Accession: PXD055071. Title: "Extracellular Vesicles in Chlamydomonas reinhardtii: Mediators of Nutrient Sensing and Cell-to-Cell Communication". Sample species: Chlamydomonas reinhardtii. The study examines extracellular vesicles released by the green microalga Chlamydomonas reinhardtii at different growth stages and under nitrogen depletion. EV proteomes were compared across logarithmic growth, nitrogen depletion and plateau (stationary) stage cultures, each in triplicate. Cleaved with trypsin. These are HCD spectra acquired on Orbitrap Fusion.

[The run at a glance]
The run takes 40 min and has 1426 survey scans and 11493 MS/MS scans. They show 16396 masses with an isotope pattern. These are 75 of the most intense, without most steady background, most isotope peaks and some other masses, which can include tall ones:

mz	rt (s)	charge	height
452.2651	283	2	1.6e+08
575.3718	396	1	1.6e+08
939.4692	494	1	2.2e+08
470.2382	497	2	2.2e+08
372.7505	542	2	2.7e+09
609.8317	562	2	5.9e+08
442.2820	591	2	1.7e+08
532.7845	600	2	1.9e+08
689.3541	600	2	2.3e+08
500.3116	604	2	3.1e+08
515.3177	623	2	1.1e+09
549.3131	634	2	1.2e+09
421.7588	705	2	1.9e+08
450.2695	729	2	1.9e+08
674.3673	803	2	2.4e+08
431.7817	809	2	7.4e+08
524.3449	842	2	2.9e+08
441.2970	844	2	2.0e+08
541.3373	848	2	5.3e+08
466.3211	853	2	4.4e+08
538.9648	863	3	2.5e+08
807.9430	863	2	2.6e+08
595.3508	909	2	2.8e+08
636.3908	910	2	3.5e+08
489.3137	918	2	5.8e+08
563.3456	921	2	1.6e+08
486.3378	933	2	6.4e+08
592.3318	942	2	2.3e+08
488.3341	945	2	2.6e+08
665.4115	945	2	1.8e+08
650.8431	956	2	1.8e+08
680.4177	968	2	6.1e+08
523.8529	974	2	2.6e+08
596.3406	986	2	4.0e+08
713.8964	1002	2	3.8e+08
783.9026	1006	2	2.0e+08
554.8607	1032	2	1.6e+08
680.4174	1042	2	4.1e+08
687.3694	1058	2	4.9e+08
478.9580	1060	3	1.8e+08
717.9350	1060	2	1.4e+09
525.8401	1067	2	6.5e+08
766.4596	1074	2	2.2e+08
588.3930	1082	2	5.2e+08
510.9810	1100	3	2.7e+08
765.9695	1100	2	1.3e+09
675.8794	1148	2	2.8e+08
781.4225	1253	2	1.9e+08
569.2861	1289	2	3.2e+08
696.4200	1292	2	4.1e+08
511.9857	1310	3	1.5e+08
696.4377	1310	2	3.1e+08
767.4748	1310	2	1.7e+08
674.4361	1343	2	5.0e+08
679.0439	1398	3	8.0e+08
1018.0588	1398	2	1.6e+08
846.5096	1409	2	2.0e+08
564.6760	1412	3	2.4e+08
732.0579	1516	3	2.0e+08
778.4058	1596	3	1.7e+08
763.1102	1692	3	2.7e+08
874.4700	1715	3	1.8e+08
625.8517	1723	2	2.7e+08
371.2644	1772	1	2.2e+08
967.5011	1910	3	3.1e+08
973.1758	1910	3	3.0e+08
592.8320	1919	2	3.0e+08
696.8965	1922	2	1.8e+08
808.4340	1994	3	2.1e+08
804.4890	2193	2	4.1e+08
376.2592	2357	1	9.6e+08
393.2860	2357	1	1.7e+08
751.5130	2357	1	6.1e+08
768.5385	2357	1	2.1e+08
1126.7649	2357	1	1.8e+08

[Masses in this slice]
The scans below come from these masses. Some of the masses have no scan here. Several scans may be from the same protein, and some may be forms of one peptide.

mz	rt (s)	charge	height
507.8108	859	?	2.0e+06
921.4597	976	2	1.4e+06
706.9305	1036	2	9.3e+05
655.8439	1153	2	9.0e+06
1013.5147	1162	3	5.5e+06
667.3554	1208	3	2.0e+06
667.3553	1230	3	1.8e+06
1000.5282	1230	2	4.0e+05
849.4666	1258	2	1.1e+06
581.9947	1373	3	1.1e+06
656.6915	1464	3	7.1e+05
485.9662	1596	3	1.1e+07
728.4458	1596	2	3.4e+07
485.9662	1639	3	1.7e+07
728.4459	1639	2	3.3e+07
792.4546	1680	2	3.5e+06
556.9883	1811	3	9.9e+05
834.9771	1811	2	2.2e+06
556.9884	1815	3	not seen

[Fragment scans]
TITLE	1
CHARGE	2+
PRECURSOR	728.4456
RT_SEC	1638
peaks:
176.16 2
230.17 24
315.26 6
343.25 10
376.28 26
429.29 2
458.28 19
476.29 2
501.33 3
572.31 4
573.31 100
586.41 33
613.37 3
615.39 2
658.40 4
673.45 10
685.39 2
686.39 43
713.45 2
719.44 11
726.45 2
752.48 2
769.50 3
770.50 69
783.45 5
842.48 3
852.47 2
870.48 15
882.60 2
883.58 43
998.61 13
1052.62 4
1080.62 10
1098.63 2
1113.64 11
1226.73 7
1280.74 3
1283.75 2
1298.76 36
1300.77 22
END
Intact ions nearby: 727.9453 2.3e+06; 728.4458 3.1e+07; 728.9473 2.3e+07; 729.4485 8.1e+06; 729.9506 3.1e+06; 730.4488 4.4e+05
Peak labels: b3 = 573.31; y5 = 770.50; y6 = 883.58; b4 = 686.39; y3 = 586.41; y1 = 376.28; intact tag = 230.17; b2 = 458.28; b6 = 870.48; y7 = 998.61; p-H2O++ = 719.44; y8 = 1113.64; y4 = 673.45; b1 = 343.25; b8 = 1080.62; a1 = 315.26; b5 = 783.45; a4 = 658.40; a8 = 1052.62; a6 = 842.48; b6-H2O = 852.47; y5-H2O = 752.48
Rank 1: (tmt)-LN(deam)DLPSPIK(tmt)
Est. probability: 99%

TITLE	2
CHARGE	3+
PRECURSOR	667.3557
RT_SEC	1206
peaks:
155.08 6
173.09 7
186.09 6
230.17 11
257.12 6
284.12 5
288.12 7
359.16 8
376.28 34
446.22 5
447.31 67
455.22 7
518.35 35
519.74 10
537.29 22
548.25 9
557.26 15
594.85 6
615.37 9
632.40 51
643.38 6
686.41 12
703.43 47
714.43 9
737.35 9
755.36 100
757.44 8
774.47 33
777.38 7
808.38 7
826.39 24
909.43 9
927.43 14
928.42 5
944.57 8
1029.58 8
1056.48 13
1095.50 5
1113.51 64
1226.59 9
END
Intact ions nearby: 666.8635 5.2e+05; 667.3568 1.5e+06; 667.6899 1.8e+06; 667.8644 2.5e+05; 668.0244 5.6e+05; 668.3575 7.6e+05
Peak labels: b4 = 755.36; y2 = 447.31; b8 = 1113.51; y4 = 632.40; y5 = 703.43; y3 = 518.35; y1 = 376.28; y6 = 774.47; b5 = 826.39; b3 = 537.29; b6 = 927.43; b7 = 1056.48; y5-NH3 = 686.41; intact tag = 230.17; y4-NH3 = 615.37; b4-H2O = 737.35; b6-H2O = 909.43; b9 = 1226.59; y6-NH3 = 757.44; ATEG internal = 359.16; y8 = 944.57; AT internal = 173.09; TEG internal = 288.12; b5-H2O = 808.38; AT-H2O internal = 155.08; AN internal = 186.09; AAN internal = 257.12; b8-H2O = 1095.50
Rank 1: (tmt)-GSYW(diox)ATEGLAANAAK(tmt)
Est. probability: 90%

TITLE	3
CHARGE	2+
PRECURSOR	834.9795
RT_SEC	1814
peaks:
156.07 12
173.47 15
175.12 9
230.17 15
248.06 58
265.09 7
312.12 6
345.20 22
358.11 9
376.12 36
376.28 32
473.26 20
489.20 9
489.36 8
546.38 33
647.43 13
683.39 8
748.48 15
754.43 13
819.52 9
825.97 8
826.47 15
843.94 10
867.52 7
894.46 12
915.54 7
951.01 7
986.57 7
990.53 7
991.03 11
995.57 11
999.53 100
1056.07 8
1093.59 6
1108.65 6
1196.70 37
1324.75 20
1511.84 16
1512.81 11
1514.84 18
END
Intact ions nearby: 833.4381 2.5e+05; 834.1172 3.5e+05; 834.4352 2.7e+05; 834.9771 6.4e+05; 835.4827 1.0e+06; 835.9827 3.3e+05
Peak labels: y11 = 1196.70; b1 = 345.20; b2 = 473.26; y12 = 1324.75; intact tag = 230.17; p-NH3++ = 826.47; b5 = 754.43; b7 = 995.57; y1 = 175.12; p-H2O++ = 825.97; b4 = 683.39; b6 = 867.52; y8 = 915.54; y9 = 986.57; b8 = 1108.65
Rank 1: (tmt)-DQPIALQLLGSER
Est. probability: 99%

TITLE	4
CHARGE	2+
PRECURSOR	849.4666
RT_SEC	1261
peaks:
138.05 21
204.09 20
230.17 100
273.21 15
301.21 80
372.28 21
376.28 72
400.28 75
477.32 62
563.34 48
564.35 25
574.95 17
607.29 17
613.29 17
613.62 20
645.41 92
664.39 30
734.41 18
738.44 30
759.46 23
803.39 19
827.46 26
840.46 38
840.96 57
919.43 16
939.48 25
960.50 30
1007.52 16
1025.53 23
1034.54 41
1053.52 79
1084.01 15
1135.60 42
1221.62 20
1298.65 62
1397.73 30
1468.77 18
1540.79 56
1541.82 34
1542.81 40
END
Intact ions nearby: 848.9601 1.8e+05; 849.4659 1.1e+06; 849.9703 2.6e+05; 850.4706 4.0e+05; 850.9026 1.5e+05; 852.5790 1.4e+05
Peak labels: intact tag = 230.17; y4 = 645.41; b1 = 301.21; b7 = 1053.52; b2 = 400.28; y1 = 376.28; y2 = 477.32; y9 = 1298.65; p-NH3++ = 840.96; b3 = 563.34; y8 = 1135.60; y7 = 1034.54; p-H2O++ = 840.46; b4 = 664.39; y10 = 1397.73; y6-NH3 = 960.50; b6 = 939.48; y5 = 759.46; a2 = 372.28; b9 = 1221.62; a1 = 273.21
Rank 1: (tmt)-AVYTGW(diox)NPATK(tmt)
Est. probability: 90%

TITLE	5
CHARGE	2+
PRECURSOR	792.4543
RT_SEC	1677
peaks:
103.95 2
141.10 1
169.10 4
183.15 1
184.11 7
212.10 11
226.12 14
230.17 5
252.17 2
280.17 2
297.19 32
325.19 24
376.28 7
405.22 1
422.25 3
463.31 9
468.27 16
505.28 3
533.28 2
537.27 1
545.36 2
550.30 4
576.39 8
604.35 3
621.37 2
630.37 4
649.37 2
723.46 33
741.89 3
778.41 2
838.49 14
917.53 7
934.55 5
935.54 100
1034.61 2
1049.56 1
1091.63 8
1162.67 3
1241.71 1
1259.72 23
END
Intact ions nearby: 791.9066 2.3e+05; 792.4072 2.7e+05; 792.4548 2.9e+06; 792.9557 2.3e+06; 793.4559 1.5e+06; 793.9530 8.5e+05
Peak labels: none
Rank 1: no confident match

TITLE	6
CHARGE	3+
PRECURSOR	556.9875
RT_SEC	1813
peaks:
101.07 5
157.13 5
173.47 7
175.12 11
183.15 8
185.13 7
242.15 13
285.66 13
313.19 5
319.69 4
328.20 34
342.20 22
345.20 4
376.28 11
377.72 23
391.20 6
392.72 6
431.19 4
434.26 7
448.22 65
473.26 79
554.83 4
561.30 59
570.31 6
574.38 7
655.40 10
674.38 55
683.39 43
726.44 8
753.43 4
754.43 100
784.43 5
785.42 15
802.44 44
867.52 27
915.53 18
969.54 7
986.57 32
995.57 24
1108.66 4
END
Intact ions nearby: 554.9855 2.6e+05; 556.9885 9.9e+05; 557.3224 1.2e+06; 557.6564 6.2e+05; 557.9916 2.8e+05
The same neutral mass as scan 3, in a different charge state and at about the same time. The peaks in common include scan 3's b4, b5, b6, b7, b8, y1, y8 and y9.
Peak labels: b5 = 754.43; b2 = 473.26; y4 = 448.22; y5 = 561.30; y6 = 674.38; y7 = 802.44; b4 = 683.39; y9 = 986.57; b6 = 867.52; b7 = 995.57; y8 = 915.53; y7-NH3 = 785.42; LQ internal = 242.15; y1 = 175.12; a4 = 655.40; y9-NH3 = 969.54; IA internal = 185.13; y7-H2O++ = 392.72; y3 = 391.20; b3 = 570.31; IA-CO internal = 157.13; ALQ internal = 313.19; y7-H2O = 784.43; imm(Q) = 101.07; b1 = 345.20; b8 = 1108.66; y4-NH3 = 431.19
Rank 1: (tmt)-DQPIALQLLGSER
Est. probability: 99%

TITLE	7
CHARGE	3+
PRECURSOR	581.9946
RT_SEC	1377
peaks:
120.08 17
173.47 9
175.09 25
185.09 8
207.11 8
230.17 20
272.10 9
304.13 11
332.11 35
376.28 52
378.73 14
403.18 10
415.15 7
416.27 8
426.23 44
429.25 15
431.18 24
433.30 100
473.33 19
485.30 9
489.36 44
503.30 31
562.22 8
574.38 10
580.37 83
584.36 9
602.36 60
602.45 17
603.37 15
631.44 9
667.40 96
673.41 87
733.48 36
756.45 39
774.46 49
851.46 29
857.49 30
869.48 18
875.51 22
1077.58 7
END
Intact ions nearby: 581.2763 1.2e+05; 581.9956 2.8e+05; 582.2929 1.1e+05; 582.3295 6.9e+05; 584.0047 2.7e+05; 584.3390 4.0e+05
Peak labels: y2 = 433.30; y4 = 667.40; b5 = 673.41; y3 = 580.37; y1 = 376.28; b6 = 774.46; y5-H2O++ = 426.23; b6-H2O = 756.45; b3 = 503.30; b7-H2O = 857.49; y5-H2O = 851.46; b7 = 875.51; intact tag = 230.17; y5 = 869.48; imm(F) = 120.08; TW(ox) internal = 304.13; b4-H2O = 584.36; b3-H2O = 485.30; b2 = 416.27; b8 = 1077.58
Rank 1: (tmt)-SVSVATTW(ox)SFGK(tmt)
Est. probability: 90%

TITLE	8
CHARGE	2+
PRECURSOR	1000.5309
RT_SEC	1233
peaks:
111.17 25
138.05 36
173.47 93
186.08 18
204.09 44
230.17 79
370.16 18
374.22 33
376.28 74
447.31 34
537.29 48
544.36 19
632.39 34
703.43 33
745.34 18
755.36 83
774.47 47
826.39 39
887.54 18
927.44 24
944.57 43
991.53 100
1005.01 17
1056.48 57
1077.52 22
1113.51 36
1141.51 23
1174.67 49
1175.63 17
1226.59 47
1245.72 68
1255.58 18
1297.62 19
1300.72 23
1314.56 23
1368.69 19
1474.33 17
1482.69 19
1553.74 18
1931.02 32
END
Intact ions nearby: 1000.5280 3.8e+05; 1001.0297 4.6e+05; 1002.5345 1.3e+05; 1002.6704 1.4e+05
Same neutral mass as scan 2, in a different charge state and at about the same time. Recurring here: that scan's b8, b9, y1, y2, y4, y5, y6 and y8.
Peak labels: p-H2O++ = 991.53; b4 = 755.36; intact tag = 230.17; y1 = 376.28; y11 = 1245.72; b7 = 1056.48; y10 = 1174.67; b3 = 537.29; y6 = 774.47; b9 = 1226.59; y8 = 944.57; b5 = 826.39; b8 = 1113.51; y4 = 632.39; y2 = 447.31; b2 = 374.22; y5 = 703.43; b6 = 927.44; b12 = 1482.69; b10 = 1297.62; b13 = 1553.74; y7 = 887.54
Rank 1: (tmt)-GSYW(diox)ATEGLAANAAK(tmt)
Est. probability: 90%

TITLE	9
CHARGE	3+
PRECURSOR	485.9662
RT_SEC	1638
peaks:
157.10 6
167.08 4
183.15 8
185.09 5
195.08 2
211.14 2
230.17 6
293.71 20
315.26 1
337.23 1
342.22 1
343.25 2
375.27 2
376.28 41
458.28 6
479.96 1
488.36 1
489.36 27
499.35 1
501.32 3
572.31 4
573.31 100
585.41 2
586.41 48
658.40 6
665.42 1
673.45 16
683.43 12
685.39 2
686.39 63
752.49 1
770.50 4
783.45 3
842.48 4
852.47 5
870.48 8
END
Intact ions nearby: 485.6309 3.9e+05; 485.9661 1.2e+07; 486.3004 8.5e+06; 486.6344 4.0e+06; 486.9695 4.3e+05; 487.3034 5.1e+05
The same neutral mass as scan 1, in a different charge state and at about the same time. Recurring here: that scan's b3, b4, b5, b6, y1, y3, y4 and y5.
Peak labels: b3 = 573.31; b4 = 686.39; y3 = 586.41; y1 = 376.28; y2 = 489.36; y3++ = 293.71; y4 = 673.45; LP-CO internal = 183.15; b6 = 870.48; b2 = 458.28; PS-CO internal = 157.10; intact tag = 230.17; a4 = 658.40; PS internal = 185.09; b6-H2O = 852.47; a6 = 842.48; PS-H2O internal = 167.08; y5 = 770.50; b5 = 783.45; b1 = 343.25; LP internal = 211.14; y5-H2O = 752.49; a1 = 315.26; y4++ = 337.23; p-H2O+++ = 479.96
Rank 1: (tmt)-LN(deam)DLPSPIK(tmt)
Est. probability: 99%

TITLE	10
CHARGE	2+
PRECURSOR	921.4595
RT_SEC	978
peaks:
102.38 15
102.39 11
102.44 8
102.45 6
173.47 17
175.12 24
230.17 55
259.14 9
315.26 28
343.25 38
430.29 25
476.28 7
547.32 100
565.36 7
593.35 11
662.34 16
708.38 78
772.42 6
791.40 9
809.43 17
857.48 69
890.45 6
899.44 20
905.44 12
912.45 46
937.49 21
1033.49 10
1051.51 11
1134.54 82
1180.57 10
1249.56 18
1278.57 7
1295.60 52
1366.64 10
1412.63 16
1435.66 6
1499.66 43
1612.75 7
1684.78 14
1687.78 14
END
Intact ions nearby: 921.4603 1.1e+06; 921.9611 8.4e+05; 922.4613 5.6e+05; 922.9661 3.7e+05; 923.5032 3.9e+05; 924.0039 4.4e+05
Peak labels: y5 = 547.32; y10 = 1134.54; b4 = 708.38; intact tag = 230.17; b9 = 1295.60; p-H2O++ = 912.45; y13 = 1499.66; b1 = 343.25; a1 = 315.26; b2 = 430.29; y1 = 175.12; b6 = 937.49; y11 = 1249.56; b5 = 809.43; y6 = 662.34; y12 = 1412.63; y8 = 905.44; b3 = 593.35; b8 = 1180.57; b10 = 1366.64; y9 = 1033.49; y7 = 791.40; y2-NH3 = 259.14; a3 = 565.36; y4 = 476.28; b9-NH3 = 1278.57; b11-H2O = 1435.66
Rank 1: (tmt)-LSYDTQNEDASLTR
Est. probability: 99%

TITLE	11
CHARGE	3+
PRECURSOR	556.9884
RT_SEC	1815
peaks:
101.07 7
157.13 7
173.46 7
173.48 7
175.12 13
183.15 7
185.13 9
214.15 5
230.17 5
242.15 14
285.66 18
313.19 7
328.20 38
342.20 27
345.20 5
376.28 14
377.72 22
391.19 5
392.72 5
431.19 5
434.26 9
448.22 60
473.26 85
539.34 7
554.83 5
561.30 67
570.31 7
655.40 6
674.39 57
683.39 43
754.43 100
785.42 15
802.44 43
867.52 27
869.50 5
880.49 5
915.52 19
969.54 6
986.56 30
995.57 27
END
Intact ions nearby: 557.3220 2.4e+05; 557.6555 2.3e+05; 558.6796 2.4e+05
Same neutral mass as scan 3, at another charge and at about the same time. The peaks in common include scan 3's b2, b4, b5, b6, b7, y1, y8 and y9.
Peak labels: b5 = 754.43; b2 = 473.26; y5 = 561.30; y4 = 448.22; y6 = 674.39; y7 = 802.44; b4 = 683.39; y9 = 986.56; b6 = 867.52; b7 = 995.57; y8 = 915.52; y7-NH3 = 785.42; LQ internal = 242.15; y1 = 175.12; IA internal = 185.13; IA-CO internal = 157.13; imm(Q) = 101.07; b3 = 570.31; ALQ internal = 313.19; a4 = 655.40; y9-NH3 = 969.54; y3 = 391.19; b1 = 345.20; y7-H2O++ = 392.72; y4-NH3 = 431.19; intact tag = 230.17; LQ-CO internal = 214.15
Rank 1: (tmt)-DQPIALQLLGSER
Est. probability: 99%

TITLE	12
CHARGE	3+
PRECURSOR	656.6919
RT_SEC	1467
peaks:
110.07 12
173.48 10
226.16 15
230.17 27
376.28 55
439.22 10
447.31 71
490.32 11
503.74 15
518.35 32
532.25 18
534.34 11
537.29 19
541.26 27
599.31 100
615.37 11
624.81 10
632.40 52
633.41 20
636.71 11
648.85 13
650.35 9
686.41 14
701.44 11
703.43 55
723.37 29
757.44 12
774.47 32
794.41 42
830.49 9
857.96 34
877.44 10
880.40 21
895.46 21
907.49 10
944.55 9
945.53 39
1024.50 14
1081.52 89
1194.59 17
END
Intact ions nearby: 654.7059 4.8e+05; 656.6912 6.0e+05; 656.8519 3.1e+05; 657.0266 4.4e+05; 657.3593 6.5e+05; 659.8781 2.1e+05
Against scan 2, the neutral mass is about 31.99 Da lighter. Recurring here: scan 2's b3, y1, y2, y3, y4, y5 and y6. Shifted by that mass: scan 2's b4 to 723.37, b5 to 794.41, b6 to 895.46, b7 to 1024.50, b8 to 1081.52.
Peak labels: b8 = 1081.52; y2 = 447.31; y5 = 703.43; y1 = 376.28; y4 = 632.40; b5 = 794.41; y3 = 518.35; y6 = 774.47; b4 = 723.37; intact tag = 230.17; b6 = 895.46; b3 = 537.29; b9 = 1194.59; b7 = 1024.50; y5-NH3 = 686.41; y6-NH3 = 757.44; y4-NH3 = 615.37; b6-H2O = 877.44
Rank 1: (tmt)-GSYWATEGLAANAAK(tmt)
Est. probability: 99%

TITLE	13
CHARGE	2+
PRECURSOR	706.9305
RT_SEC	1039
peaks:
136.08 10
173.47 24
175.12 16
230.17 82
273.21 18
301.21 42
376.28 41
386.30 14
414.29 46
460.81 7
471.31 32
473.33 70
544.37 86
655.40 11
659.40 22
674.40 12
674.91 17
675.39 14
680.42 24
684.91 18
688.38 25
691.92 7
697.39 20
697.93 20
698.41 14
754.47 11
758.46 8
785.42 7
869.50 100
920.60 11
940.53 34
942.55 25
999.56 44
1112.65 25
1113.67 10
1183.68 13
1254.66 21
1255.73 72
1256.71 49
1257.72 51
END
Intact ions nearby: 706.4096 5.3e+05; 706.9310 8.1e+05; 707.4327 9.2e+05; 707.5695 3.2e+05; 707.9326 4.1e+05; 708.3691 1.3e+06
Peak labels: b7 = 869.50; y3 = 544.37; intact tag = 230.17; y2 = 473.33; b2 = 414.29; y8 = 999.56; b1 = 301.21; y1 = 376.28; b8 = 940.53; b3 = 471.31; y9 = 1112.65; y7 = 942.55; y4 = 659.40; p-H2O++ = 697.93; a1 = 273.21; a2 = 386.30; p-NH3++ = 698.41; b6 = 754.47; b5 = 655.40; y5 = 758.46
Rank 1: (tmt)-ALGPSVDAPK(tmt)
Est. probability: 99%

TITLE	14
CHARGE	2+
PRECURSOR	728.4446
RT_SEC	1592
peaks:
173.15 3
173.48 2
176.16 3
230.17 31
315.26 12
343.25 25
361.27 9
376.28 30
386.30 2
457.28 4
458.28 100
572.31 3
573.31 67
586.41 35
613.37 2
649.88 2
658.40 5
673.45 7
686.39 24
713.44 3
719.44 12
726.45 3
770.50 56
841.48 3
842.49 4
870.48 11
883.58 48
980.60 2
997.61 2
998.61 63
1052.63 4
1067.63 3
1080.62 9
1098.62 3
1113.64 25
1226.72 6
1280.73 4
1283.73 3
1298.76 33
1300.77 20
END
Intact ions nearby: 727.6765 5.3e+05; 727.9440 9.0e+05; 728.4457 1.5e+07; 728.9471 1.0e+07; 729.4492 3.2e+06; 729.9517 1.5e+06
The same precursor as scan 1. The peaks in common include that scan's b8, y1, y3, y4, y5, y6, y7 and y8.
Peak labels: b2 = 458.28; b3 = 573.31; y7 = 998.61; y5 = 770.50; y6 = 883.58; y3 = 586.41; intact tag = 230.17; y1 = 376.28; b1 = 343.25; y8 = 1113.64; b4 = 686.39; a1 = 315.26; p-H2O++ = 719.44; b6 = 870.48; b8 = 1080.62; y4 = 673.45; a4 = 658.40; a8 = 1052.63; a6 = 842.49; y7-H2O = 980.60
Rank 1: (tmt)-LN(deam)DLPSPIK(tmt)
Est. probability: 99%

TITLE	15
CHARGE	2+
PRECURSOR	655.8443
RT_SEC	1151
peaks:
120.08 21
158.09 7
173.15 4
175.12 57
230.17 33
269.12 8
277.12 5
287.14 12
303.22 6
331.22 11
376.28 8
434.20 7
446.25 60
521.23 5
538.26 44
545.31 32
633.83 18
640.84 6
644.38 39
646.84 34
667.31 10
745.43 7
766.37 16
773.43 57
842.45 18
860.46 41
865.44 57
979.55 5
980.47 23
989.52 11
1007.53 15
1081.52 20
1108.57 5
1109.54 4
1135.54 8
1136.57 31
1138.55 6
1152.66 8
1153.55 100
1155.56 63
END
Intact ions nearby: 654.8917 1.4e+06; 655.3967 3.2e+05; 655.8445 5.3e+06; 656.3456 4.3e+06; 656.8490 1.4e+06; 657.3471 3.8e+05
Peak labels: b2 = 446.25; y1 = 175.12; y7 = 865.44; b5 = 773.43; y4 = 538.26; b6 = 860.46; b4 = 644.38; p-H2O++ = 646.84; intact tag = 230.17; b3 = 545.31; b8 = 1136.57; y8 = 980.47; imm(F) = 120.08; b6-H2O = 842.45; y6 = 766.37; b7 = 1007.53; y2-NH3 = 287.14; b7-H2O = 989.52; b1 = 331.22; y5 = 667.31; a5 = 745.43; y1-NH3 = 158.09; y3-NH3 = 434.20; a1 = 303.22; a8 = 1108.57; y4-NH3 = 521.23; FE internal = 277.12
Rank 1: (tmt)-TDVVESFER
Est. probability: 99%

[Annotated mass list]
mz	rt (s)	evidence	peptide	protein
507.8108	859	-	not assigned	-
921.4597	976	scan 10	(tmt)-LSYDTQNEDASLTR	NADP-mdh
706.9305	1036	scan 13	(tmt)-ALGPSVDAPK(tmt)	Uncharacterized protein (A0A2K3CS00)
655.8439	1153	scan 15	(tmt)-TDVVESFER	Hydroxyproline-rich cell wall protein (A0A2K3CSG2)
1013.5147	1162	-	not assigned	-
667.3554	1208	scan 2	(tmt)-GSYW(diox)ATEGLAANAAK(tmt)	Hydroxyproline-rich cell wall protein (A0A2K3CSG2)
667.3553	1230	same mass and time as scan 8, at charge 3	(tmt)-GSYW(diox)ATEGLAANAAK(tmt)	Hydroxyproline-rich cell wall protein (A0A2K3CSG2)
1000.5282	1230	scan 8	(tmt)-GSYW(diox)ATEGLAANAAK(tmt)	Hydroxyproline-rich cell wall protein (A0A2K3CSG2)
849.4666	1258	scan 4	(tmt)-AVYTGW(diox)NPATK(tmt)	Hydroxyproline-rich cell wall protein (A0A2K3CSG2)
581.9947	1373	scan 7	(tmt)-SVSVATTW(ox)SFGK(tmt)	Hydroxyproline-rich cell wall protein (A0A2K3CSG2)
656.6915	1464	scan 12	(tmt)-GSYWATEGLAANAAK(tmt)	Hydroxyproline-rich cell wall protein (A0A2K3CSG2)
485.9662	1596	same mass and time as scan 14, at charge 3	(tmt)-LN(deam)DLPSPIK(tmt)	Hydroxyproline-rich cell wall protein (A0A2K3CSG2)
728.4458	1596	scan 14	(tmt)-LN(deam)DLPSPIK(tmt)	Hydroxyproline-rich cell wall protein (A0A2K3CSG2)
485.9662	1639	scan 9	(tmt)-LN(deam)DLPSPIK(tmt)	Hydroxyproline-rich cell wall protein (A0A2K3CSG2)
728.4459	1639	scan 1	(tmt)-LN(deam)DLPSPIK(tmt)	Hydroxyproline-rich cell wall protein (A0A2K3CSG2)
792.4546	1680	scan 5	not assigned	-
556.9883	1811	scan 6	(tmt)-DQPIALQLLGSER	NADP-mdh
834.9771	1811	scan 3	(tmt)-DQPIALQLLGSER	NADP-mdh
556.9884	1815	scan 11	(tmt)-DQPIALQLLGSER	NADP-mdh

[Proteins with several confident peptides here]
- Scans 1, 2, 4, 7, 8, 9, 12, 14 and 15: 5 peptides of Hydroxyproline-rich cell wall protein (CHLRE_16g693500v5, A0A2K3CSG2). These scans cover residues 33-41, 79-93, 154-162, 182-192 and 194-205 of its 421 residues.
- Scans 3, 6, 10 and 11: 2 peptides of malate dehydrogenase (NADP(+)) (NADP-mdh, Q9FNS5). These scans cover residues 52-65 and 99-111 of its 415 residues.